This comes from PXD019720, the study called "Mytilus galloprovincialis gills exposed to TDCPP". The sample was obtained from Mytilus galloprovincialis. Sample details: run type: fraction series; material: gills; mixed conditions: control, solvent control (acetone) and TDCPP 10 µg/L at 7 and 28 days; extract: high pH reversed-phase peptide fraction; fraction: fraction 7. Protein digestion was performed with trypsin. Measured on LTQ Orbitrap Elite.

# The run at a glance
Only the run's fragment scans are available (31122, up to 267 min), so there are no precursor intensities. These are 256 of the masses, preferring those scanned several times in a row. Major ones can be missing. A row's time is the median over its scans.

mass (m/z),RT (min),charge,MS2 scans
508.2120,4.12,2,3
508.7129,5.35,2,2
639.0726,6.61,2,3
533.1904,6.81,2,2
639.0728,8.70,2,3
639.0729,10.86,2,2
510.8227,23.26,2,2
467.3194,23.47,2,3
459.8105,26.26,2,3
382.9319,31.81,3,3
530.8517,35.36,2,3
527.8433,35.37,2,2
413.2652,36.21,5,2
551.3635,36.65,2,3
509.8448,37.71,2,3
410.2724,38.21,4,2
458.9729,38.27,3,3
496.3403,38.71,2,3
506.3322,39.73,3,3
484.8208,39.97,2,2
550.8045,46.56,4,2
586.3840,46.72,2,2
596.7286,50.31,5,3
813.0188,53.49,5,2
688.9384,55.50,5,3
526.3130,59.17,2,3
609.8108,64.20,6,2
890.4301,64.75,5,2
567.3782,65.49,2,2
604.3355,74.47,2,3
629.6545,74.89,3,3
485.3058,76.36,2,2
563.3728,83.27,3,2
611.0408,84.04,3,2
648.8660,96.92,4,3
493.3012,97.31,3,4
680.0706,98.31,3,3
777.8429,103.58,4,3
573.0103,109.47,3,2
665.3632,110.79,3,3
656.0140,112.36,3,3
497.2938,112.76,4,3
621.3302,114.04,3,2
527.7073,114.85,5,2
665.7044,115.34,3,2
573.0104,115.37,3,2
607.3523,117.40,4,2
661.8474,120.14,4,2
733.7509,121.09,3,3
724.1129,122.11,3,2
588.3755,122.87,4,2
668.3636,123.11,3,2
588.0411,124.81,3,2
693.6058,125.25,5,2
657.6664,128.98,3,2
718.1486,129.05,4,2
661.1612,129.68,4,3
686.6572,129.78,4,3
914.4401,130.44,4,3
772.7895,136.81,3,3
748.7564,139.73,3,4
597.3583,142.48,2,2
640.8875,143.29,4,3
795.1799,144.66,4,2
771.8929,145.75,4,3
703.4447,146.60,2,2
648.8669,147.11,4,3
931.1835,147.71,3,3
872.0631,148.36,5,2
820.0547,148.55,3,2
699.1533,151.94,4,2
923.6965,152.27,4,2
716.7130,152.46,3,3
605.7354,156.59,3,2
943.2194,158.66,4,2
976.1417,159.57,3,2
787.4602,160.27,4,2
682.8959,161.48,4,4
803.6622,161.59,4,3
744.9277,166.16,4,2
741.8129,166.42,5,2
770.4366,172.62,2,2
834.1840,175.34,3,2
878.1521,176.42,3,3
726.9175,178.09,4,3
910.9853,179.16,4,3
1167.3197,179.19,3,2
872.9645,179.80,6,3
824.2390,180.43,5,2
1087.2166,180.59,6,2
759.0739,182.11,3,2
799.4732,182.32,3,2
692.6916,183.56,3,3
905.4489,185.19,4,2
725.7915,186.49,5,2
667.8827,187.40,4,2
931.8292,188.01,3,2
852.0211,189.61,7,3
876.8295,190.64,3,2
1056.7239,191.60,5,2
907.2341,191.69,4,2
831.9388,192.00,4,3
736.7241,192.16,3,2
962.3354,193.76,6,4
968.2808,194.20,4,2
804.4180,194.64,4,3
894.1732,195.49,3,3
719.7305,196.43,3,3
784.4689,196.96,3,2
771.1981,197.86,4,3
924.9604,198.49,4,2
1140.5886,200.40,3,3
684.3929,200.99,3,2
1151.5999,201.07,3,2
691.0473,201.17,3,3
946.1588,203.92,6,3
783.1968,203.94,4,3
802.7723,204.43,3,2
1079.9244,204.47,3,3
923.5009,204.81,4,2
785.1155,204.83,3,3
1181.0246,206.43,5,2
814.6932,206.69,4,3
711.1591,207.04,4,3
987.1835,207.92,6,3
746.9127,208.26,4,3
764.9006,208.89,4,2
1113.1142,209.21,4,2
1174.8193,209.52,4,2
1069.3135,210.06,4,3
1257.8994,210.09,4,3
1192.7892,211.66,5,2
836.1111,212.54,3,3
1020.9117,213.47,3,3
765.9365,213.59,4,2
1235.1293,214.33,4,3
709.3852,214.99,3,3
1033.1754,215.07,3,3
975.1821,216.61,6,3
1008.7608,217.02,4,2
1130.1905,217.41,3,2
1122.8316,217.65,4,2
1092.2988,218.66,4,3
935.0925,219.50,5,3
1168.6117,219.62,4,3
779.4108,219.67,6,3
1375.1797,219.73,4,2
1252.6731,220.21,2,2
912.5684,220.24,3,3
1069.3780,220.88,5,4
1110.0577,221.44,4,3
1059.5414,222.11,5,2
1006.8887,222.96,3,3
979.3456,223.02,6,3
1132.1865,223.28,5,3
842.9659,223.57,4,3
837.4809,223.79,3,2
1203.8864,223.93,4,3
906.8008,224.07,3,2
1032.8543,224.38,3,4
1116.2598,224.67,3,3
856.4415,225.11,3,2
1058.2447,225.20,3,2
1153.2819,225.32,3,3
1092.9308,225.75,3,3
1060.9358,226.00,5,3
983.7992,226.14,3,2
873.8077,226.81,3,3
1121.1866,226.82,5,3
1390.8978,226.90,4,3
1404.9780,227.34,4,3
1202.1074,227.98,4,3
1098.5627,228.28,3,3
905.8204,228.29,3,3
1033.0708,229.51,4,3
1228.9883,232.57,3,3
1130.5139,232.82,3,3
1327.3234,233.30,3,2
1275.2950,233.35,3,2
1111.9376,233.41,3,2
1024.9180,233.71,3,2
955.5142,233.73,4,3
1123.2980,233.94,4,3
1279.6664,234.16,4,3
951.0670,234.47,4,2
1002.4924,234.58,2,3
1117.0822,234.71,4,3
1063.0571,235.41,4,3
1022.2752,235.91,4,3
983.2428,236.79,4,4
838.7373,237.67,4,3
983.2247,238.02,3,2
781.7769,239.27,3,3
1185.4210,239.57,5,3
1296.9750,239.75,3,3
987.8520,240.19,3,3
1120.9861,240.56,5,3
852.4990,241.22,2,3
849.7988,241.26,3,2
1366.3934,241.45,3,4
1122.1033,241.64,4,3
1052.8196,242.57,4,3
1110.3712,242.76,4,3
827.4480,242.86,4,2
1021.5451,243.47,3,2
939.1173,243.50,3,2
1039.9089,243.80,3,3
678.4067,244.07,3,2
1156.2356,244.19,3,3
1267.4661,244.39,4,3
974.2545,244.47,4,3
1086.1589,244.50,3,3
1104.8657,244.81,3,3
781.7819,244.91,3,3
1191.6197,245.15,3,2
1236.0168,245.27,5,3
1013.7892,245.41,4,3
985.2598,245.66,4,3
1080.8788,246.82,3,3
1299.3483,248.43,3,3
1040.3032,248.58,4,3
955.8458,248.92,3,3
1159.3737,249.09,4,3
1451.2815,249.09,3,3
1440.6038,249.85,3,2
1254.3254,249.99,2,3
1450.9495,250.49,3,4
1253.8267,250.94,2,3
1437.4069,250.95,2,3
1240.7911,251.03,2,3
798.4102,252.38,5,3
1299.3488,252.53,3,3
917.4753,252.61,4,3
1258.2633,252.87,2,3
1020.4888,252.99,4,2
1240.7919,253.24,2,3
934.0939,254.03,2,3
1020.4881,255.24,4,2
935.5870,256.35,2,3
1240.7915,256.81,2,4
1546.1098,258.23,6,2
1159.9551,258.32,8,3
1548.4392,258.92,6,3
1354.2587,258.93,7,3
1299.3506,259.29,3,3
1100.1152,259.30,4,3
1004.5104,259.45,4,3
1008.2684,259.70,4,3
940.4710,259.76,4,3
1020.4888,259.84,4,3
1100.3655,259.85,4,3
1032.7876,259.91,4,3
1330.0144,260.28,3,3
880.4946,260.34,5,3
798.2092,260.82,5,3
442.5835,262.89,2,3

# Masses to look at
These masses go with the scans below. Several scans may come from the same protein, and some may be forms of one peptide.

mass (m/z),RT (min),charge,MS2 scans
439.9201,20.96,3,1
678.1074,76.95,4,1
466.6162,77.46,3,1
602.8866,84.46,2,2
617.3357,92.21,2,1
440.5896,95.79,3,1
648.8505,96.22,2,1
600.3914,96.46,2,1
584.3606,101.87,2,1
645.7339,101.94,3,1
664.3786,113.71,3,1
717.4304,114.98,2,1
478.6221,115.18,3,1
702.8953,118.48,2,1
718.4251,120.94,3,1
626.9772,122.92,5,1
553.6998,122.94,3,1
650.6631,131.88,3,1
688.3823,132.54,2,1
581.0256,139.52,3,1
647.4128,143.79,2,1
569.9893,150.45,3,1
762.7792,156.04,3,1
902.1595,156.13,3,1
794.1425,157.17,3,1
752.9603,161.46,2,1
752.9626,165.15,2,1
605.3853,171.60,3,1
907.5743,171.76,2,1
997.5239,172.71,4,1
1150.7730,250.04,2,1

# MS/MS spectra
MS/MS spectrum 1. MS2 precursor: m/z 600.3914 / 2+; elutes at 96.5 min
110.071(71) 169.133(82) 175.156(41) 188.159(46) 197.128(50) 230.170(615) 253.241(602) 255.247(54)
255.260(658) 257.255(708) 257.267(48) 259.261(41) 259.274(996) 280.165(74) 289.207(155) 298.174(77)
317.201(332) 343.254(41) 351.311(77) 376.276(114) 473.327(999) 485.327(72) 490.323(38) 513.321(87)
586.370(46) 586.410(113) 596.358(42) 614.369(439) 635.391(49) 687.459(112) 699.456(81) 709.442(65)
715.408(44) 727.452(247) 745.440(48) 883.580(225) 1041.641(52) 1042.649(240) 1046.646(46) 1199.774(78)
Fragment assignments: 376.276 -> y1 +K[+229.1629], 473.327 -> y2 +P, 586.410 -> y3 +I, 687.459 -> y4 +T, 883.580 -> y6 +PV, 317.201 -> b1 +[+229.1629]-S, 513.321 -> b3 +PV, 614.369 -> b4 +T, 727.452 -> b5 +I, 596.358 -> b4-H2O, 709.442 -> b5-H2O, 289.207 -> a1, 485.327 -> a3, 586.370 -> a4, 699.456 -> a5, 1199.774 -> p, 280.165 -> internal-PVT-H2O, 298.174 -> internal-PVT, 230.170 -> whole tag
Sequence: [+229.1629]-SPVTIPK[+229.1629]
Estimated confidence: fairly high

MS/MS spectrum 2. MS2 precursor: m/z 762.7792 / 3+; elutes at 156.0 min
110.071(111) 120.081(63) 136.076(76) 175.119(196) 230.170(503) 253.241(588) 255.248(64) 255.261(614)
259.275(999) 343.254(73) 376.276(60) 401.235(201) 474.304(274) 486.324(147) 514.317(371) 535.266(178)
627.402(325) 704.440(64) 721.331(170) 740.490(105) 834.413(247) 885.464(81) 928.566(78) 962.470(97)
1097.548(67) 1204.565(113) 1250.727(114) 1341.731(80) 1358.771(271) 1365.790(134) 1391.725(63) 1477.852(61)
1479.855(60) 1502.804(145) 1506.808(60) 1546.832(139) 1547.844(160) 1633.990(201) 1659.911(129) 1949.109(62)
Fragment assignments: 175.119 -> y1 +R, 474.304 -> y4 +VLS, 1358.771 -> y9, 1546.832 -> y11 +ST, 1659.911 -> y12 +I, 401.235 -> b2 +[+229.1629]-GN, 514.317 -> b3 +I, 627.402 -> b4 +I, 740.490 -> b5 +I, 928.566 -> b7 +ST, 1341.731 -> y9-NH3, 486.324 -> a3, 885.464 -> internal-PEK[+229.1629]WD, 230.170 -> whole tag, 1547.844 -> y11 isotope
Sequence: [+229.1629]-GNIIISTPEK[+229.1629]WDVLSR
Estimated confidence: fairly high
Likely also present: [+229.1629]-K[+229.1629]K[+229.1629]AEFDINVLNQQLADMTQR (4+, m/z 763.18): 535.266 -> y4, 721.331 -> y6, 834.413 -> y7, 962.470 -> y8, 1633.990 -> b8

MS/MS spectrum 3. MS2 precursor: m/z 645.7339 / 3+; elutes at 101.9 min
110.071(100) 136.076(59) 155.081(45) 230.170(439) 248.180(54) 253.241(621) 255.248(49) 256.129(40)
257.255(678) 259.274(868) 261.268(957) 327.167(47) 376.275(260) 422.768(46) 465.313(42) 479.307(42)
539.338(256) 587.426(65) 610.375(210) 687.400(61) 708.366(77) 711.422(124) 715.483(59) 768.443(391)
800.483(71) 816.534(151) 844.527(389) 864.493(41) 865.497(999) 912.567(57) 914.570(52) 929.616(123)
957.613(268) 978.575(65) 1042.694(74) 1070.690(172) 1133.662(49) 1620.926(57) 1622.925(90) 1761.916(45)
Fragment assignments: 376.275 -> y1 +K[+229.1629], 539.338 -> y2 +Y, 610.375 -> y3 +A, 711.422 -> y4 +T, 768.443 -> y5 +G, 865.497 -> y6 +P, 978.575 -> y7 +L, 587.426 -> b1 +[+229.1629]-K[+229.1629], 715.483 -> b2 +Q, 844.527 -> b3 +E, 422.768 -> b3²⁺, 957.613 -> b4 +L, 479.307 -> b4²⁺, 1070.690 -> b5 +L, 816.534 -> a3, 929.616 -> a4, 1042.694 -> a5, 155.081 -> internal-PG, 256.129 -> internal-PGT, 327.167 -> internal-PGTA, 136.076 -> imm(Y), 230.170 -> whole tag
Sequence: [+229.1629]-K[+229.1629]QELLPGTAYK[+229.1629]
Estimated confidence: high

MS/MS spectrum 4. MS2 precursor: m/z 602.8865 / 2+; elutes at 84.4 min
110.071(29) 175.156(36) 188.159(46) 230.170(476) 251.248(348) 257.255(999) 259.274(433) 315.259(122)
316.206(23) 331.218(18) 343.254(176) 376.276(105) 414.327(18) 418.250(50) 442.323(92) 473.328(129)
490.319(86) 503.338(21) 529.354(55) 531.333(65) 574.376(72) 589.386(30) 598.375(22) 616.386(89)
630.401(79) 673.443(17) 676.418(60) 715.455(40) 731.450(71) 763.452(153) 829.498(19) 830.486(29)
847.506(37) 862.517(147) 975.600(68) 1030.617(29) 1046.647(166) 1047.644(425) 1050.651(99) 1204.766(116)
Fragment assignments: 376.276 -> y1 +K[+229.1629], 490.319 -> y2 +N, 589.386 -> y3 +V, 676.418 -> y4 +S, 763.452 -> y5 +S, 862.517 -> y6 +V, 343.254 -> b1 +[+229.1629]-L, 442.323 -> b2 +V, 529.354 -> b3 +S, 616.386 -> b4 +S, 715.455 -> b5 +V, 829.498 -> b6 +N, 598.375 -> b4-H2O, 315.259 -> a1, 414.327 -> a2, 1204.766 -> p, 230.170 -> whole tag
Sequence: [+229.1629]-LVSSVNK[+229.1629]
Estimated confidence: high

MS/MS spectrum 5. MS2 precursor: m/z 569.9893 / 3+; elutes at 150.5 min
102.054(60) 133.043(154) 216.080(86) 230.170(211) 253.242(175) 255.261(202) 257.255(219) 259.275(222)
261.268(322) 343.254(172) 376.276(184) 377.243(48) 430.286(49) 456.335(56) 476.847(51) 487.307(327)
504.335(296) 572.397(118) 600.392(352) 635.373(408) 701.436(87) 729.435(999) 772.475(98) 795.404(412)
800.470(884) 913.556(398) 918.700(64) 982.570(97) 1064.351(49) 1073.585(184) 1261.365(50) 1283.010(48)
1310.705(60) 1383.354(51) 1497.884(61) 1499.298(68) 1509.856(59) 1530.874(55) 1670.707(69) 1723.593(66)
Fragment assignments: 376.276 -> y1 +K[+229.1629], 504.335 -> y2 +Q, 635.373 -> y3 +M, 795.404 -> y4 +C[+57.0215], 343.254 -> b1 +[+229.1629]-I, 430.286 -> b2 +S, 487.307 -> b3 +G, 600.392 -> b4 +L, 729.435 -> b5 +E, 800.470 -> b6 +A, 913.556 -> b7 +L, 1073.585 -> b8 +C[+57.0215], 572.397 -> a4, 701.436 -> a5, 772.475 -> a6, 102.054 -> imm(E), 133.043 -> imm(C(cam)), 230.170 -> whole tag
Sequence: [+229.1629]-ISGLEALC[+57.0215]MQK[+229.1629]
Estimated confidence: high

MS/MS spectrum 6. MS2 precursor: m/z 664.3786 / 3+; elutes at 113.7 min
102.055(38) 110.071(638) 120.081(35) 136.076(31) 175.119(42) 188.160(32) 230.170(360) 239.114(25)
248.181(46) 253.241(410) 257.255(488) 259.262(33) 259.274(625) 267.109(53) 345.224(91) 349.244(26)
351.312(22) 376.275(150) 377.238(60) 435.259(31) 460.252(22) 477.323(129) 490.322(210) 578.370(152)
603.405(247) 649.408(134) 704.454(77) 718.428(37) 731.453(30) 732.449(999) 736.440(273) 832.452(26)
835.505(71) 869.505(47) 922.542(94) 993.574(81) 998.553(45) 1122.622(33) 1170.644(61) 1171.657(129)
Fragment assignments: 376.275 -> y1 +K[+229.1629], 477.323 -> y2 +T, 578.370 -> y3 +T, 649.408 -> y4 +A, 736.440 -> y5 +S, 835.505 -> y6 +V, 922.542 -> y7 +S, 993.574 -> y8 +A, 1122.622 -> y9 +E, 377.238 -> b1 +[+229.1629]-F, 490.322 -> b2 +L, 603.405 -> b3 +L, 732.449 -> b4 +E, 869.505 -> b5 +H, 435.259 -> b5²⁺, 998.553 -> b6 +E, 718.428 -> y5-H2O, 349.244 -> a1, 704.454 -> a4, 239.114 -> internal-EH-CO, 267.109 -> internal-EH, 102.055 -> imm(E), 110.071 -> imm(H), 120.081 -> imm(F), 230.170 -> whole tag
Sequence: [+229.1629]-FLLEHEASVSATTK[+229.1629]
Estimated confidence: high

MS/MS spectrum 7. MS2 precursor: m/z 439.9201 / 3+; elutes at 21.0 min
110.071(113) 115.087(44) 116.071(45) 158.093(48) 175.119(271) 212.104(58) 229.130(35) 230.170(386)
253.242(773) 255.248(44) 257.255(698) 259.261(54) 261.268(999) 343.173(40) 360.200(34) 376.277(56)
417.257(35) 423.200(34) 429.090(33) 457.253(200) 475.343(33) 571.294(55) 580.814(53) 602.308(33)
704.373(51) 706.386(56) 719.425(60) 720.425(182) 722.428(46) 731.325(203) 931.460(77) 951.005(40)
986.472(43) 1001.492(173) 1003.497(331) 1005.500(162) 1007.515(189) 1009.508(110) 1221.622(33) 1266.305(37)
Fragment assignments: 175.119 -> y1 +R, 360.200 -> y3 +NA, 457.253 -> y4 +P, 229.130 -> y4²⁺, 571.294 -> y5 +N, 731.325 -> y6 +C[+57.0215], 158.093 -> y1-NH3, 343.173 -> y3-NH3, 230.170 -> whole tag
Sequence: [+229.1629]-K[+229.1629]C[+57.0215]NPNAR
Estimated confidence: fairly high

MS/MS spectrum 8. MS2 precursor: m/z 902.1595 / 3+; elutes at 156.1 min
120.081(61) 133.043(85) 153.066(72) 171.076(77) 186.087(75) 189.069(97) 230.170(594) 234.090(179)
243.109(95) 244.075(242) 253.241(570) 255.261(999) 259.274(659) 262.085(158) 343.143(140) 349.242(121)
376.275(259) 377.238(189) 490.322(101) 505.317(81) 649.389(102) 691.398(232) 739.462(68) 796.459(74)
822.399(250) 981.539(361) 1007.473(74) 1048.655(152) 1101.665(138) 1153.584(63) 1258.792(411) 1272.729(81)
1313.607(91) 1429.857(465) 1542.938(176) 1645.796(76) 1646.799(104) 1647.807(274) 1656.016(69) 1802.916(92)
Fragment assignments: 376.275 -> y1 +K[+229.1629], 505.317 -> y2 +E, 691.398 -> y3 +W, 1048.655 -> y4 +K[+229.1629], 1258.792 -> y6 +PL, 1429.857 -> y8 +GN, 1542.938 -> y9 +I, 1656.016 -> y10 +L, 1272.729 -> y18²⁺, 262.085 -> b2 +C[+57.0215]T, 244.075 -> b2-H2O, 343.143 -> b3-H2O, 133.043 -> a1, 234.090 -> a2, 120.081 -> imm(F), 230.170 -> whole tag
Sequence: C[+57.0215]TVNQNANFLIGNPLK[+229.1629]WEK[+229.1629]
Estimated confidence: high

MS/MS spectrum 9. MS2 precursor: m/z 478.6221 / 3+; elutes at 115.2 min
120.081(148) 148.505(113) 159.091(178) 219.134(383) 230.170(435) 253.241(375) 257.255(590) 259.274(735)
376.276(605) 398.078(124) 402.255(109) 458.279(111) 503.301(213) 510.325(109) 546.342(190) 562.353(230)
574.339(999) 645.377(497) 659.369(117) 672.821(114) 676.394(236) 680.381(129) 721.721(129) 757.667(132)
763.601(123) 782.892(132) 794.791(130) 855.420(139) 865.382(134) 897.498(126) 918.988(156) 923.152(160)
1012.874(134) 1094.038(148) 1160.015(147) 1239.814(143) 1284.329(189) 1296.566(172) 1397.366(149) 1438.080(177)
Fragment assignments: 376.276 -> y1 +K[+229.1629], 562.353 -> y2 +W, 676.394 -> y3 +N, 402.255 -> b2 +[+229.1629]-AT, 503.301 -> b3 +T, 574.339 -> b4 +A, 645.377 -> b5 +A, 659.369 -> y3-NH3, 546.342 -> a4, 159.091 -> imm(W), 230.170 -> whole tag
Sequence: [+229.1629]-ATTAALNWK[+229.1629]
Estimated confidence: high

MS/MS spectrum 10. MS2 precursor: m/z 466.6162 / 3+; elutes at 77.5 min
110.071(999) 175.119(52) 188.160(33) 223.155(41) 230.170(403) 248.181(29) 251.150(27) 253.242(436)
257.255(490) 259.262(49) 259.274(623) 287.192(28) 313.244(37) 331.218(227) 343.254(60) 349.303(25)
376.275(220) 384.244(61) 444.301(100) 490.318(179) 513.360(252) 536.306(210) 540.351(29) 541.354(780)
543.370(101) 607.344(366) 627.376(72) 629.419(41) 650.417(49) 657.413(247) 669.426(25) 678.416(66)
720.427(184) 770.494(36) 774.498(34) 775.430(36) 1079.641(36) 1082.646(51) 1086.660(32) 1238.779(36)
Fragment assignments: 376.275 -> y1 +K[+229.1629], 536.306 -> y2 +C[+57.0215], 607.344 -> y3 +A, 720.427 -> y4 +I, 331.218 -> b1 +[+229.1629]-T, 541.354 -> b3 +PL, 678.416 -> b4 +H, 513.360 -> a3, 650.417 -> a4, 223.155 -> internal-LH-CO, 251.150 -> internal-LH, 110.071 -> imm(H), 230.170 -> whole tag
Sequence: [+229.1629]-TPLHIAC[+57.0215]K[+229.1629]
Estimated confidence: fairly high
Could also be: [+229.1629]-TPLHLAC[+57.0215]K[+229.1629], very low
Leucine and isoleucine cannot be told apart here.

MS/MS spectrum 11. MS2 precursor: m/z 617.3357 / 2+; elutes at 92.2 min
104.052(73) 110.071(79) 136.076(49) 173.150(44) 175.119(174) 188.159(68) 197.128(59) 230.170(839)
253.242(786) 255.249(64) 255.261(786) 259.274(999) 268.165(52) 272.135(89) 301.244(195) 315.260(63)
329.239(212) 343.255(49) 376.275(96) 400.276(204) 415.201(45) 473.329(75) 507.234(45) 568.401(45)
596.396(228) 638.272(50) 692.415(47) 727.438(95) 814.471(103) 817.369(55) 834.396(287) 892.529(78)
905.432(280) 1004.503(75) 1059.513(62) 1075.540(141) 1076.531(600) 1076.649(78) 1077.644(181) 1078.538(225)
Fragment assignments: 175.119 -> y1 +R, 507.234 -> y4 +SMN, 638.272 -> y5 +M, 834.396 -> y7 +PV, 905.432 -> y8 +A, 329.239 -> b1 +[+229.1629]-V, 400.276 -> b2 +A, 596.396 -> b4 +PV, 727.438 -> b5 +M, 814.471 -> b6 +S, 272.135 -> y2-NH3, 817.369 -> y7-NH3, 301.244 -> a1, 568.401 -> a4, 268.165 -> internal-APV, 415.201 -> internal-PVMS, 104.052 -> imm(M), 230.170 -> whole tag
Sequence: [+229.1629]-VAPVMSMNR
Estimated confidence: high

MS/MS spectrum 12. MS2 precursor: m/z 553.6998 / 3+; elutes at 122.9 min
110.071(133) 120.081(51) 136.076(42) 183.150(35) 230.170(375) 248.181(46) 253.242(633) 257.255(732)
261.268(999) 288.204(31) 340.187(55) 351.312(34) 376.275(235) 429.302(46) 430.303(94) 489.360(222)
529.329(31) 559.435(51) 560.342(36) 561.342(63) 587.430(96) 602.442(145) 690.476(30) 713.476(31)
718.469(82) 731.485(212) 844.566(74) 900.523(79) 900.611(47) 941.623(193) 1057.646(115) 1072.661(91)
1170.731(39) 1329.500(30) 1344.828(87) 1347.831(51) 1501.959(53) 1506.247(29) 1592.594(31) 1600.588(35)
Fragment assignments: 376.275 -> y1 +K[+229.1629], 489.360 -> y2 +I, 602.442 -> y3 +I, 731.485 -> y4 +E, 844.566 -> y5 +I, 941.623 -> y6 +P, 1072.661 -> y7 +M, 587.430 -> b1 +[+229.1629]-K[+229.1629], 718.469 -> b2 +M, 1057.646 -> b5 +PIE, 529.329 -> b5²⁺, 1170.731 -> b6 +I, 713.476 -> y4-H2O, 559.435 -> a1, 690.476 -> a2, 340.187 -> internal-PIE, 230.170 -> whole tag
Sequence: [+229.1629]-K[+229.1629]MPIEIIK[+229.1629]
Estimated confidence: high

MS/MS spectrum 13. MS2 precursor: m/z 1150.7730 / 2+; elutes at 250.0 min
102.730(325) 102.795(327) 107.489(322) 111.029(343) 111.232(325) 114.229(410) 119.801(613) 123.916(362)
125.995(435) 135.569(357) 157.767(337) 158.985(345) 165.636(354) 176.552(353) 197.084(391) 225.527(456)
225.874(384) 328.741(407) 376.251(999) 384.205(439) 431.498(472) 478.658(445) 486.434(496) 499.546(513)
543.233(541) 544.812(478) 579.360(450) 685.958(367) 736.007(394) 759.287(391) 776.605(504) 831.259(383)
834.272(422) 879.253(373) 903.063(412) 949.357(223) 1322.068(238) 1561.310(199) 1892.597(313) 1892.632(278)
Fragment assignments: nothing assigned
Sequence: not identified

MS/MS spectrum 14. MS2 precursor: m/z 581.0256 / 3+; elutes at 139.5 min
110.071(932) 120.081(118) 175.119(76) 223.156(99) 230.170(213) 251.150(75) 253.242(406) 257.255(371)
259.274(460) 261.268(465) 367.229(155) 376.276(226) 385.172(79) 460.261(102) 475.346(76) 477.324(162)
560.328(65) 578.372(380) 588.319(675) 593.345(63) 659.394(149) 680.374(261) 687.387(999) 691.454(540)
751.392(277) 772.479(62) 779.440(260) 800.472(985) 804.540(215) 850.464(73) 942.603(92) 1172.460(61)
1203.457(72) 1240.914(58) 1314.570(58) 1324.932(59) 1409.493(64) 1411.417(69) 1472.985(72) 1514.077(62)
Fragment assignments: 376.276 -> y1 +K[+229.1629], 477.324 -> y2 +T, 578.372 -> y3 +T, 691.454 -> y4 +L, 804.540 -> y5 +L, 460.261 -> b2 +[+229.1629]-TE, 588.319 -> b3 +Q, 687.387 -> b4 +V, 800.472 -> b5 +L, 560.328 -> a3, 659.394 -> a4, 772.479 -> a5, 223.156 -> internal-LH-CO, 251.150 -> internal-LH, 110.071 -> imm(H), 230.170 -> whole tag
Sequence: [+229.1629]-TEQVLHLLTTK[+229.1629]
Estimated confidence: high

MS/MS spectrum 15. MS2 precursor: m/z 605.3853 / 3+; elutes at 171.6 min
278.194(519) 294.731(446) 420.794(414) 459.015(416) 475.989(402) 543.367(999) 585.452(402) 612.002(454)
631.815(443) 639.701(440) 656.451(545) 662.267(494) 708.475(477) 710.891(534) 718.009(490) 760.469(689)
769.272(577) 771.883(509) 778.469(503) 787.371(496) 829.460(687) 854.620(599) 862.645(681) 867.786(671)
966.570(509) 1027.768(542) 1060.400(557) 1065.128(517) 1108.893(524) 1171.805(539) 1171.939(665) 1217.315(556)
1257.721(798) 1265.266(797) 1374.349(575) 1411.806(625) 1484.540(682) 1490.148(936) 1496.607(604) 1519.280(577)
Fragment assignments: 760.469 -> y5, 543.367 -> b3 +[+229.1629]-TLV, 656.451 -> b4 +I
Sequence: [+229.1629]-TLVITSLPGDVIK[+229.1629]
Estimated confidence: fairly high

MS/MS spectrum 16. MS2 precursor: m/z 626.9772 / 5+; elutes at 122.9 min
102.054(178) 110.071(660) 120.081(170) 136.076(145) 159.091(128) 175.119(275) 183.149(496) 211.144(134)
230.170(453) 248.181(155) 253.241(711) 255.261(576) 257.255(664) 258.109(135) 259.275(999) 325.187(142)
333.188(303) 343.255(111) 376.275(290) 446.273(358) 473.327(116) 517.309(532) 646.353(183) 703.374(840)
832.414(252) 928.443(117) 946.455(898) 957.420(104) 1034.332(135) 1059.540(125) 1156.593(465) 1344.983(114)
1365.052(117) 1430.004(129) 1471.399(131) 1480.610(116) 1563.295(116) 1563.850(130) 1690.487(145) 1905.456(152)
Fragment assignments: 175.119 -> y1 +R, 333.188 -> y3 +AS, 446.273 -> y4 +L, 517.309 -> y5 +A, 646.353 -> y6 +E, 703.374 -> y7 +G, 832.414 -> y8 +E, 946.455 -> y9 +N, 1059.540 -> y10 +L, 1156.593 -> y11 +P, 343.255 -> b1 +[+229.1629]-L, 928.443 -> y9-H2O, 183.149 -> internal-PL-CO, 211.144 -> internal-PL, 258.109 -> internal-GEA, 325.187 -> internal-PLN, 102.054 -> imm(E), 110.071 -> imm(H), 230.170 -> whole tag
Sequence: [+229.1629]-LITK[+229.1629]EK[+229.1629]LNHPLPLNEGEALASR
Estimated confidence: high

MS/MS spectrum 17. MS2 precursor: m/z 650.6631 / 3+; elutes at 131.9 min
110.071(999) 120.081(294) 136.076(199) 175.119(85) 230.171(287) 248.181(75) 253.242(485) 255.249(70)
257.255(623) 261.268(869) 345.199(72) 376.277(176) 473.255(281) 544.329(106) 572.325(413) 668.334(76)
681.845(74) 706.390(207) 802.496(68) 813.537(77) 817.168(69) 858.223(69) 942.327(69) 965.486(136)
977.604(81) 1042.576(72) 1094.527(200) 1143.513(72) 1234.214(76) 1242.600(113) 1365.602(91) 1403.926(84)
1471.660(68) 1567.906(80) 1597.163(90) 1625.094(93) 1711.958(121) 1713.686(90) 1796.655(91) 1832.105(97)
Fragment assignments: 175.119 -> y1 +R, 706.390 -> y6, 965.486 -> y8 +VC[+57.0215], 1094.527 -> y9 +E, 345.199 -> b1 +[+229.1629]-D, 473.255 -> b2 +Q, 572.325 -> b3 +V, 544.329 -> a3, 110.071 -> imm(H), 120.081 -> imm(F), 230.171 -> whole tag
Sequence: [+229.1629]-DQVHFEVC[+57.0215]PFSSIR
Estimated confidence: fairly high

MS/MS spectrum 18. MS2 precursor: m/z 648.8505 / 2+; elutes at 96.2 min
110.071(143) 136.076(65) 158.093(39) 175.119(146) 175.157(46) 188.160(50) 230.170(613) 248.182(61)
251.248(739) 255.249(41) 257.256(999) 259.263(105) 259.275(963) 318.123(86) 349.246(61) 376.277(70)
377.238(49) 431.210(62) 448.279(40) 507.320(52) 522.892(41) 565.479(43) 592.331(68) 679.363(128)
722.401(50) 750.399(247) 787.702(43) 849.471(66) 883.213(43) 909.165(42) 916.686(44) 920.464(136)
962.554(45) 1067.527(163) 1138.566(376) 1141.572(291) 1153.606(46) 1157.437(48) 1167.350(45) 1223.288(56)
Fragment assignments: 175.119 -> y1 +R, 920.464 -> y9, 377.238 -> b1 +[+229.1629]-F, 448.279 -> b2 +A, 592.331 -> b4 +SG, 679.363 -> b5 +S, 750.399 -> b6 +A, 849.471 -> b7 +V, 962.554 -> b8 +L, 158.093 -> y1-NH3, 318.123 -> y2-NH3, 431.210 -> y3-NH3, 349.246 -> a1, 507.320 -> a3, 722.401 -> a6, 230.170 -> whole tag
Sequence: [+229.1629]-FASGSAVLC[+57.0215]R
Estimated confidence: high

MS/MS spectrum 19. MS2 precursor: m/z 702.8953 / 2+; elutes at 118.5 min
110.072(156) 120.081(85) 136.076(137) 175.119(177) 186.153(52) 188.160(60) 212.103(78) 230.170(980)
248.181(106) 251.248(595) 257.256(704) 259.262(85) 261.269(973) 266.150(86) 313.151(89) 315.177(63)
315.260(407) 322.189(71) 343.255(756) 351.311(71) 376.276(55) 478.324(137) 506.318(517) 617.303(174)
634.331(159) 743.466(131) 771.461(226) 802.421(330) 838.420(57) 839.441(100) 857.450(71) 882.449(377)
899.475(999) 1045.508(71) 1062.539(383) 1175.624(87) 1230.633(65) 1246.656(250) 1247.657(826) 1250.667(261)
Fragment assignments: 175.119 -> y1 +R, 322.189 -> y2 +F, 634.331 -> y5 +PNT, 802.421 -> y7 +PA, 899.475 -> y8 +P, 1062.539 -> y9 +Y, 343.255 -> b1 +[+229.1629]-L, 506.318 -> b2 +Y, 771.461 -> b5 +PPA, 617.303 -> y5-NH3, 882.449 -> y8-NH3, 1045.508 -> y9-NH3, 315.260 -> a1, 478.324 -> a2, 743.466 -> a5, 212.103 -> internal-PN, 266.150 -> internal-PPA, 313.151 -> internal-PNT, 120.081 -> imm(F), 136.076 -> imm(Y), 230.170 -> whole tag
Sequence: [+229.1629]-LYPPAPNTFR
Estimated confidence: high

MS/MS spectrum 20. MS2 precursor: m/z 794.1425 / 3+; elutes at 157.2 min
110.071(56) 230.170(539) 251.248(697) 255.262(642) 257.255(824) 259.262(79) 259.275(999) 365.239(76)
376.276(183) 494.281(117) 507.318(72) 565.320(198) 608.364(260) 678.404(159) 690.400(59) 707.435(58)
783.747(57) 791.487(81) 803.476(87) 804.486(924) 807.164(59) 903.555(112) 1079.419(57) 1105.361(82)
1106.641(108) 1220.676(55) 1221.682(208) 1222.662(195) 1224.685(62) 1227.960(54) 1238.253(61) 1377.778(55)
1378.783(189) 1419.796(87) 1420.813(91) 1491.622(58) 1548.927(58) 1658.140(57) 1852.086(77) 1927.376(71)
Fragment assignments: 376.276 -> y1 +K[+229.1629], 507.318 -> y2 +M, 608.364 -> y3 +T, 707.435 -> y4 +V, 804.486 -> y5 +P, 903.555 -> y6 +V, 494.281 -> b2 +[+229.1629]-YT, 565.320 -> b3 +A, 678.404 -> b4 +L, 791.487 -> b5 +L, 690.400 -> y4-NH3, 365.239 -> a1, 230.170 -> whole tag
Sequence: [+229.1629]-YTALLK[+229.1629]DDVVPVTMK[+229.1629]
Estimated confidence: high

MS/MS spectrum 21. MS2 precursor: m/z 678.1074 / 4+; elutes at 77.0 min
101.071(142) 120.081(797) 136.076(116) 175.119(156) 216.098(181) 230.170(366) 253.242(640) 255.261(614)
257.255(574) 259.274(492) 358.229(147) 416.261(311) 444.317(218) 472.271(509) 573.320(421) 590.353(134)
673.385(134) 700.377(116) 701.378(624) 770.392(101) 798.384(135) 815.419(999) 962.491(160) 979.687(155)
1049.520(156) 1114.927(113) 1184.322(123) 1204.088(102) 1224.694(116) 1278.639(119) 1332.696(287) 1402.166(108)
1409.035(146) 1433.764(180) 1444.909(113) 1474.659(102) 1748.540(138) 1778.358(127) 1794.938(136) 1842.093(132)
Fragment assignments: 175.119 -> y1 +R, 416.261 -> y3 +QL, 1433.764 -> y10, 358.229 -> b1 +[+229.1629]-Q, 472.271 -> b2 +N, 573.320 -> b3 +T, 701.378 -> b4 +Q, 815.419 -> b5 +N, 962.491 -> b6 +F, 1049.520 -> b7 +S, 673.385 -> a4, 216.098 -> internal-NT, 101.071 -> imm(Q), 120.081 -> imm(F), 136.076 -> imm(Y), 230.170 -> whole tag
Sequence: [+229.1629]-QNTQNFSQVTYSGHK[+229.1629]DQLR
Estimated confidence: high

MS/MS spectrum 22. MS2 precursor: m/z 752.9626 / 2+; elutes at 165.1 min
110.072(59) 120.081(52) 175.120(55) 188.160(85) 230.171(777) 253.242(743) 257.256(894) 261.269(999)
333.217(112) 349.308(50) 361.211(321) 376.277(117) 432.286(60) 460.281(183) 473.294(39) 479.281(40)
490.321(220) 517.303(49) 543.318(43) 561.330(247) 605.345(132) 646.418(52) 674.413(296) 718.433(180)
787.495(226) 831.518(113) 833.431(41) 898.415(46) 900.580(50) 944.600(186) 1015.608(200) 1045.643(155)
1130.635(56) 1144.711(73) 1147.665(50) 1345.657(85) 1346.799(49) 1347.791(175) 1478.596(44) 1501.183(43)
Fragment assignments: 376.277 -> y1 +K[+229.1629], 490.321 -> y2 +N, 605.345 -> y3 +D, 718.433 -> y4 +L, 831.518 -> y5 +L, 944.600 -> y6 +L, 1045.643 -> y7 +T, 1144.711 -> y8 +V, 361.211 -> b1 +[+229.1629]-M, 460.281 -> b2 +V, 561.330 -> b3 +T, 674.413 -> b4 +L, 787.495 -> b5 +L, 900.580 -> b6 +L, 1015.608 -> b7 +D, 473.294 -> y2-NH3, 543.318 -> b3-H2O, 333.217 -> a1, 432.286 -> a2, 646.418 -> a4, 230.171 -> whole tag
Sequence: [+229.1629]-MVTLLLDNK[+229.1629]
Estimated confidence: high

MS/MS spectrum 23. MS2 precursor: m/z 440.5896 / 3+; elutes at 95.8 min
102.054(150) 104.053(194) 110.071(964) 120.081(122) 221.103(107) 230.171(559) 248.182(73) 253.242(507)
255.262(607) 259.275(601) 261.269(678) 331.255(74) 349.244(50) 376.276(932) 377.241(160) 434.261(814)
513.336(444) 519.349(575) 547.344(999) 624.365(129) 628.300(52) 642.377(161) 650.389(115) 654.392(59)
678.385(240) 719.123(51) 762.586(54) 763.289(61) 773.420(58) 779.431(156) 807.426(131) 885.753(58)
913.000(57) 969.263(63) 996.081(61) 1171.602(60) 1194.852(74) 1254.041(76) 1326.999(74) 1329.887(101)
Fragment assignments: 376.276 -> y1 +K[+229.1629], 513.336 -> y2 +H, 642.377 -> y3 +E, 773.420 -> y4 +M, 377.241 -> b1 +[+229.1629]-F, 434.261 -> b2 +G, 547.344 -> b3 +L, 678.385 -> b4 +M, 807.426 -> b5 +E, 624.365 -> y3-H2O, 349.244 -> a1, 519.349 -> a3, 650.389 -> a4, 779.431 -> a5, 102.054 -> imm(E), 104.053 -> imm(M), 110.071 -> imm(H), 120.081 -> imm(F), 230.171 -> whole tag
Sequence: [+229.1629]-FGLMEHK[+229.1629]
Estimated confidence: high

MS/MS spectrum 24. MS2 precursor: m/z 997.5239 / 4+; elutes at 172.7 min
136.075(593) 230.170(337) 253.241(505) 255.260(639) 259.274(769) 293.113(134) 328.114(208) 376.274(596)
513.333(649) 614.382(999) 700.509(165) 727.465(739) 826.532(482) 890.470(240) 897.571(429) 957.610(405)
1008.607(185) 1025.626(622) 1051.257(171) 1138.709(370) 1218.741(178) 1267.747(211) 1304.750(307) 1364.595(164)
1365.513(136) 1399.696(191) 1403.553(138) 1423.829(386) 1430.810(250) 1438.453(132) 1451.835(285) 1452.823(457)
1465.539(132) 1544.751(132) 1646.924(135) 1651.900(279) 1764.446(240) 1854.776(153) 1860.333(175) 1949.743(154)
Fragment assignments: 376.274 -> y1 +K[+229.1629], 513.333 -> y2 +H, 614.382 -> y3 +T, 727.465 -> y4 +L, 826.532 -> y5 +V, 897.571 -> y6 +A, 1025.626 -> y7 +Q, 1138.709 -> y8 +L, 1267.747 -> y9 +E, 1430.810 -> y10 +Y, 700.509 -> b2 +[+229.1629]-LK[+229.1629], 957.610 -> b4 +QE, 1304.750 -> b7 +PYS, 1451.835 -> b8 +F, 1008.607 -> y7-NH3, 1423.829 -> a8, 293.113 -> internal-YE, 328.114 -> internal-PDD, 136.075 -> imm(Y), 230.170 -> whole tag
Sequence: [+229.1629]-LK[+229.1629]QEPYSFPDDVGSNNSGYYELQAVLTHK[+229.1629]
Estimated confidence: high

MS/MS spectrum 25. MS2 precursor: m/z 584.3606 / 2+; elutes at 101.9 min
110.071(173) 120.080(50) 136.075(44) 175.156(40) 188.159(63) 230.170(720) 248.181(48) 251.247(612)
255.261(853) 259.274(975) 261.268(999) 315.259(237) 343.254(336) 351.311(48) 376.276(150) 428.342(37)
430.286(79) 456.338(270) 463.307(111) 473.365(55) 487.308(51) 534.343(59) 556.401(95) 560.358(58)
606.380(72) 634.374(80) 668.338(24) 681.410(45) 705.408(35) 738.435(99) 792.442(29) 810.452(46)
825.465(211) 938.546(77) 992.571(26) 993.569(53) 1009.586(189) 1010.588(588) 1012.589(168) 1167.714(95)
Fragment assignments: 376.276 -> y1 +K[+229.1629], 463.307 -> y2 +S, 534.343 -> y3 +A, 681.410 -> y4 +F, 738.435 -> y5 +G, 825.465 -> y6 +S, 343.254 -> b1 +[+229.1629]-L, 430.286 -> b2 +S, 487.308 -> b3 +G, 634.374 -> b4 +F, 705.408 -> b5 +A, 792.442 -> b6 +S, 315.259 -> a1, 606.380 -> a4, 1167.714 -> p, 120.080 -> imm(F), 230.170 -> whole tag
Sequence: [+229.1629]-LSGFASK[+229.1629]
Estimated confidence: high

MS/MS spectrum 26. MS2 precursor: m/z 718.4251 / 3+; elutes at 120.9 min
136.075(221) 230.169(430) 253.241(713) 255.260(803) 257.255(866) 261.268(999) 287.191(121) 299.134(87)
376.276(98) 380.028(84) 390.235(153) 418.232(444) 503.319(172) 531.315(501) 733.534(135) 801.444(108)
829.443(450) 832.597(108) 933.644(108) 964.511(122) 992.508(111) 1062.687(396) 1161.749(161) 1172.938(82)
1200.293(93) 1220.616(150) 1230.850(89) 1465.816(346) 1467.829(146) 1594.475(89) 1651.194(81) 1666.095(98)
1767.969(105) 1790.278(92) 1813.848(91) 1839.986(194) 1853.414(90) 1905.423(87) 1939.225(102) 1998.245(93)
Fragment assignments: 376.276 -> y1 +K[+229.1629], 733.534 -> y2 +K[+229.1629], 832.597 -> y3 +V, 933.644 -> y4 +T, 1062.687 -> y5 +E, 1161.749 -> y6 +V, 287.191 -> b1 +[+229.1629]-G, 418.232 -> b2 +M, 531.315 -> b3 +L, 829.443 -> b6 +PSN, 992.508 -> b7 +Y, 1220.616 -> b9 +VE, 390.235 -> a2, 503.319 -> a3, 801.444 -> a6, 964.511 -> a7, 299.134 -> internal-PSN, 136.075 -> imm(Y), 230.169 -> whole tag
Sequence: [+229.1629]-GMLPSNYVETVK[+229.1629]K[+229.1629]
Estimated confidence: high

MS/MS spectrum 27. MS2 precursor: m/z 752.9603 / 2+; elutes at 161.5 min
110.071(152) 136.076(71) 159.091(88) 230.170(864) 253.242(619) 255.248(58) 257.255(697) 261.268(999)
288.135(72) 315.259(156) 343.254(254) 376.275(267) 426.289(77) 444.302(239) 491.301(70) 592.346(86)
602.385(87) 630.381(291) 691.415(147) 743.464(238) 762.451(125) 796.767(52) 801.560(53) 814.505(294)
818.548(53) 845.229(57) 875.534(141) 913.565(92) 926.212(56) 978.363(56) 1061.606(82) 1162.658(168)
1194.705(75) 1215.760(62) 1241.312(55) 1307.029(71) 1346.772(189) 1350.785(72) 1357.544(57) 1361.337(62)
Fragment assignments: 376.275 -> y1 +K[+229.1629], 491.301 -> y2 +D, 592.346 -> y3 +T, 691.415 -> y4 +V, 762.451 -> y5 +A, 875.534 -> y6 +L, 1061.606 -> y7 +W, 1162.658 -> y8 +T, 343.254 -> b1 +[+229.1629]-I, 444.302 -> b2 +T, 630.381 -> b3 +W, 743.464 -> b4 +L, 814.505 -> b5 +A, 913.565 -> b6 +V, 426.289 -> b2-H2O, 315.259 -> a1, 602.385 -> a3, 159.091 -> imm(W), 230.170 -> whole tag
Sequence: [+229.1629]-ITWLAVTDK[+229.1629]
Estimated confidence: high

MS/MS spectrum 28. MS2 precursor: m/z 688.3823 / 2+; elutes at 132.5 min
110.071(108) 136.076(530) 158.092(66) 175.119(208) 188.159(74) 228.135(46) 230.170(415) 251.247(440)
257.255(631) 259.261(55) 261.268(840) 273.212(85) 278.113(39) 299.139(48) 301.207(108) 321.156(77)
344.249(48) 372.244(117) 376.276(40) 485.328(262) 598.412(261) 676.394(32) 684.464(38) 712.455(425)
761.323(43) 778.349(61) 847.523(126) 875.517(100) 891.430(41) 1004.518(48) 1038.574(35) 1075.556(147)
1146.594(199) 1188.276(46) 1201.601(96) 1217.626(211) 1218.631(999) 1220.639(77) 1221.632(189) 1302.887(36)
Fragment assignments: 175.119 -> y1 +R, 778.349 -> y5, 891.430 -> y6 +L, 1004.518 -> y7 +L, 1075.556 -> y8 +A, 301.207 -> b1 +[+229.1629]-A, 372.244 -> b2 +A, 485.328 -> b3 +L, 598.412 -> b4 +L, 712.455 -> b5 +N, 875.517 -> b6 +Y, 1038.574 -> b7 +Y, 158.092 -> y1-NH3, 321.156 -> y2-NH3, 761.323 -> y5-NH3, 273.212 -> a1, 344.249 -> a2, 684.464 -> a5, 847.523 -> a6, 136.076 -> imm(Y), 230.170 -> whole tag
Sequence: [+229.1629]-AALLNYYYR
Estimated confidence: high

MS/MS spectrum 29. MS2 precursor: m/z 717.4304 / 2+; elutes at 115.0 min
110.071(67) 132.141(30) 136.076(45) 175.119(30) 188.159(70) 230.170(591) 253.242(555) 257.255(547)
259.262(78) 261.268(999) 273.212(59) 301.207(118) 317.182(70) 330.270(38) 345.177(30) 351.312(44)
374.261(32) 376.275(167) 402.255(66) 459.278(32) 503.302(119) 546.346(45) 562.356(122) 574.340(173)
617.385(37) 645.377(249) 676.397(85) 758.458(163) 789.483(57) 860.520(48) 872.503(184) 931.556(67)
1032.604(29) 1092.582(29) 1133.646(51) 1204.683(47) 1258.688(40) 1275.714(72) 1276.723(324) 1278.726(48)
Same neutral mass as scan 9, at another charge and at about the same time. Shared peaks include that scan's b2, b3, b4, b5, y1, y2 and y3.
Fragment assignments: 376.275 -> y1 +K[+229.1629], 562.356 -> y2 +W, 676.397 -> y3 +N, 789.483 -> y4 +L, 860.520 -> y5 +A, 931.556 -> y6 +A, 1032.604 -> y7 +T, 1133.646 -> y8 +T, 301.207 -> b1 +[+229.1629]-A, 402.255 -> b2 +T, 503.302 -> b3 +T, 574.340 -> b4 +A, 645.377 -> b5 +A, 758.458 -> b6 +L, 872.503 -> b7 +N, 273.212 -> a1, 374.261 -> a2, 546.346 -> a4, 617.385 -> a5, 345.177 -> internal-TTAA, 230.170 -> whole tag
Sequence: [+229.1629]-ATTAALNWK[+229.1629]
Estimated confidence: high

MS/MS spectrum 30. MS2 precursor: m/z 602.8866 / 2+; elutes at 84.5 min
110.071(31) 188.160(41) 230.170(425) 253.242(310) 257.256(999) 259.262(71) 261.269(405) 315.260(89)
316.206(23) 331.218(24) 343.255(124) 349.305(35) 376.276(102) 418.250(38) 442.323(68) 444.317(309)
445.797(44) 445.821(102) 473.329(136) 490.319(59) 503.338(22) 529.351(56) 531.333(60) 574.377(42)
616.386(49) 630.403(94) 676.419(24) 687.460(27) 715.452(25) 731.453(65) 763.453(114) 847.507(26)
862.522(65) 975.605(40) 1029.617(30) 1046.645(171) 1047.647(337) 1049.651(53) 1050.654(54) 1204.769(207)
The same precursor as scan 4 and at about the same time. Shared peaks include scan 4's b3, b4, b5, y1, y2, y4, y5 and y6.
Fragment assignments: 376.276 -> y1 +K[+229.1629], 490.319 -> y2 +N, 676.419 -> y4 +SV, 763.453 -> y5 +S, 862.522 -> y6 +V, 343.255 -> b1 +[+229.1629]-L, 442.323 -> b2 +V, 529.351 -> b3 +S, 616.386 -> b4 +S, 715.452 -> b5 +V, 315.260 -> a1, 687.460 -> a5, 1204.769 -> p, 230.170 -> whole tag
Sequence: [+229.1629]-LVSSVNK[+229.1629]
Estimated confidence: high

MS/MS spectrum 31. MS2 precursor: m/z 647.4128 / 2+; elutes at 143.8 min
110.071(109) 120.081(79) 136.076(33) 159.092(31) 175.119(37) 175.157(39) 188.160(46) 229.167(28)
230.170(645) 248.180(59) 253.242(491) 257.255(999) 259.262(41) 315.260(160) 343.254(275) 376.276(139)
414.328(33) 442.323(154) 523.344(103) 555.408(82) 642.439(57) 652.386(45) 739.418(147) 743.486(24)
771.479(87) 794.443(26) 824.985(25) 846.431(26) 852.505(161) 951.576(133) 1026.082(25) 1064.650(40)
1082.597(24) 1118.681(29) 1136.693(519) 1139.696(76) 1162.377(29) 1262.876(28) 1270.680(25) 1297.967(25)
Fragment assignments: 376.276 -> y1 +K[+229.1629], 523.344 -> y2 +F, 652.386 -> y3 +E, 739.418 -> y4 +S, 852.505 -> y5 +L, 951.576 -> y6 +V, 343.254 -> b1 +[+229.1629]-I, 442.323 -> b2 +V, 555.408 -> b3 +L, 642.439 -> b4 +S, 771.479 -> b5 +E, 315.260 -> a1, 414.328 -> a2, 743.486 -> a5, 120.081 -> imm(F), 230.170 -> whole tag
Sequence: [+229.1629]-IVLSEFK[+229.1629]
Estimated confidence: fairly high
Could also be: [+229.1629]-LVISEFK[+229.1629], very low
Leucine and isoleucine cannot be told apart here.

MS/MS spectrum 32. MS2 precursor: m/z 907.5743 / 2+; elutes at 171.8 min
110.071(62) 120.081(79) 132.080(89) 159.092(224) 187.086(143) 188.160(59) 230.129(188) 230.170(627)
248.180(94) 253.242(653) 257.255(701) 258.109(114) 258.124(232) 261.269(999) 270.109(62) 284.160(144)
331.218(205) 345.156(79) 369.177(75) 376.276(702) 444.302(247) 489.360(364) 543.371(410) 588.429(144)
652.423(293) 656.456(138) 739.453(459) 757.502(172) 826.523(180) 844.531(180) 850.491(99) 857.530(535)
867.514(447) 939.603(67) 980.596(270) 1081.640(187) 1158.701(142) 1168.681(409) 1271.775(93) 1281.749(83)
Fragment assignments: 376.276 -> y1 +K[+229.1629], 489.360 -> y2 +I, 588.429 -> y3 +V, 857.530 -> y6 +PGD, 1158.701 -> y9 +TSL, 1271.775 -> y10 +I, 331.218 -> b1 +[+229.1629]-T, 444.302 -> b2 +L, 543.371 -> b3 +V, 656.456 -> b4 +I, 757.502 -> b5 +T, 844.531 -> b6 +S, 826.523 -> b6-H2O, 939.603 -> b7-H2O, 270.109 -> internal-PGD, 369.177 -> internal-PGDV, 230.170 -> whole tag
Sequence: [+229.1629]-TLVITSLPGDVIK[+229.1629]
Estimated confidence: high

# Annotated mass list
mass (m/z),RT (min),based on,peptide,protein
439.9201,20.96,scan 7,[+229.1629]-K[+229.1629]C[+57.0215]NPNAR,Ankyrin (A0A8B6H9A3)
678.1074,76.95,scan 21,[+229.1629]-QNTQNFSQVTYSGHK[+229.1629]DQLR,Nebulin (A0A8B6GWS1)
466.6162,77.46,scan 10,[+229.1629]-TPLHIAC[+57.0215]K[+229.1629],Ankyrin (A0A8B6H9A3)
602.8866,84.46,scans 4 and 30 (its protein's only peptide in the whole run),[+229.1629]-LVSSVNK[+229.1629],Centriolin (A0A8B6DEI8) (rests on one peptide)
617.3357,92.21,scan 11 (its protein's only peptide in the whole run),[+229.1629]-VAPVMSMNR,Uncharacterized protein (A0A8B6FYZ5) (rests on one peptide)
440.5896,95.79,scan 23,[+229.1629]-FGLMEHK[+229.1629],BTB/POZ domain-containing protein 3/6 (A0A8B6BUM8)
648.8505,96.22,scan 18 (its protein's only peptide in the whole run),[+229.1629]-FASGSAVLC[+57.0215]R,Blast:Heat shock 70 kDa protein 12B (A0A8B6CV76) (rests on one peptide)
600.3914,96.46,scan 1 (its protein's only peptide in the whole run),[+229.1629]-SPVTIPK[+229.1629],VWFA domain-containing protein (A0A8B6HHW3) (rests on one peptide)
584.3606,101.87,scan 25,[+229.1629]-LSGFASK[+229.1629],Mitochondria-eating protein C-terminal domain-containing protein (A0A3L5TUY9)
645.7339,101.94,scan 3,[+229.1629]-K[+229.1629]QELLPGTAYK[+229.1629],Host cell factor (A0A8B6BJE7)
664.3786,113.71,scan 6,[+229.1629]-FLLEHEASVSATTK[+229.1629],Ankyrin (A0A8B6H9A3)
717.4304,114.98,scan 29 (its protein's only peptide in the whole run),[+229.1629]-ATTAALNWK[+229.1629],Sulfotransferase domain-containing protein (A0A8B6GB56) (rests on one peptide)
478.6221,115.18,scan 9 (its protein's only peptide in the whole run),[+229.1629]-ATTAALNWK[+229.1629],Sulfotransferase domain-containing protein (A0A8B6GB56) (rests on one peptide)
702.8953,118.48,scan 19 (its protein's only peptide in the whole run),[+229.1629]-LYPPAPNTFR,Cholesterol 24-hydroxylase (A0A8B6GZJ7) (rests on one peptide)
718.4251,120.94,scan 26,[+229.1629]-GMLPSNYVETVK[+229.1629]K[+229.1629],Nebulin (A0A8B6GWS1)
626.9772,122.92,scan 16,[+229.1629]-LITK[+229.1629]EK[+229.1629]LNHPLPLNEGEALASR,Ankyrin (A0A8B6H9A3)
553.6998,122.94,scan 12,[+229.1629]-K[+229.1629]MPIEIIK[+229.1629],U5 small nuclear ribonucleoprotein 200 kDa helicase (A0A8B6CVL6)
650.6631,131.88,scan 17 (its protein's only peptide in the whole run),[+229.1629]-DQVHFEVC[+57.0215]PFSSIR,Adenosine deaminase (A0A8B6FHJ8) (rests on one peptide)
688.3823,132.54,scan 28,[+229.1629]-AALLNYYYR,glutamate--tRNA ligase (A0A8B6CIW3)
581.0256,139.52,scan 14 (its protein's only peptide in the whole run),[+229.1629]-TEQVLHLLTTK[+229.1629],Dehydrogenase/reductase SDR family member 1 (A0A8B6FPS0) (rests on one peptide)
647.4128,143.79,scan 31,[+229.1629]-IVLSEFK[+229.1629],Mitochondria-eating protein C-terminal domain-containing protein (A0A3L5TUY9)
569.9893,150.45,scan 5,[+229.1629]-ISGLEALC[+57.0215]MQK[+229.1629],BTB/POZ domain-containing protein 3/6 (A0A8B6BUM8)
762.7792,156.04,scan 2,[+229.1629]-GNIIISTPEK[+229.1629]WDVLSR,U5 small nuclear ribonucleoprotein 200 kDa helicase (A0A8B6CVL6)
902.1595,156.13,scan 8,C[+57.0215]TVNQNANFLIGNPLK[+229.1629]WEK[+229.1629],CD80-like immunoglobulin C2-set domain-containing protein (A0A8B6GVE1)
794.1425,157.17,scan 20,[+229.1629]-YTALLK[+229.1629]DDVVPVTMK[+229.1629],glutamate--tRNA ligase (A0A8B6CIW3)
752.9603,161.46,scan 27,[+229.1629]-ITWLAVTDK[+229.1629],glutamate--tRNA ligase (A0A8B6CIW3)
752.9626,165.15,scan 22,[+229.1629]-MVTLLLDNK[+229.1629],Ankyrin (A0A8B6H9A3)
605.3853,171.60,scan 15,[+229.1629]-TLVITSLPGDVIK[+229.1629],DnaJ homolog subfamily A member 1 (A0A8B6BTV6)
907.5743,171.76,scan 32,[+229.1629]-TLVITSLPGDVIK[+229.1629],DnaJ homolog subfamily A member 1 (A0A8B6BTV6)
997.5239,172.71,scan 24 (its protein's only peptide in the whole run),[+229.1629]-LK[+229.1629]QEPYSFPDDVGSNNSGYYELQAVLTHK[+229.1629],ubiquitinyl hydrolase 1 (A0A8B6DDL3) (rests on one peptide)
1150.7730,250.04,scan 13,unassigned,-

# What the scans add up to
- Scans 2 and 12: 2 peptides of U5 small nuclear ribonucleoprotein 200 kDa helicase (MGAL_10B073814, A0A8B6CVL6). These scans cover residues 1137-1144 and 1425-1440 of its 1992 residues.
- Scans 5 and 23: 2 peptides of BTB/POZ domain-containing protein 3/6 (MGAL_10B055409, A0A8B6BUM8). These scans cover residues 129-139 and 243-249 of its 551 residues.
- Scans 6, 7, 10, 16 and 22: 5 peptides of Ankyrin (MGAL_10B052103, A0A8B6H9A3). These scans cover residues 239-247, 346-352, 358-365, 704-717 and 1159-1180 of its 1193 residues.
- Scans 20, 27 and 28: 3 peptides of glutamate--tRNA ligase (MGAL_10B036714, A0A8B6CIW3). These scans cover residues 208-216, 498-512 and 597-605 of its 975 residues.
- Scans 21 and 26: 2 peptides of Nebulin (MGAL_10B004626, A0A8B6GWS1). These scans cover residues 216-234 and 481-493 of its 493 residues.
- Scans 25 and 31: 2 peptides of Mitochondria-eating protein C-terminal domain-containing protein (AM593_09096, A0A3L5TUY9). These scans cover residues 119-125 and 238-244 of its 352 residues.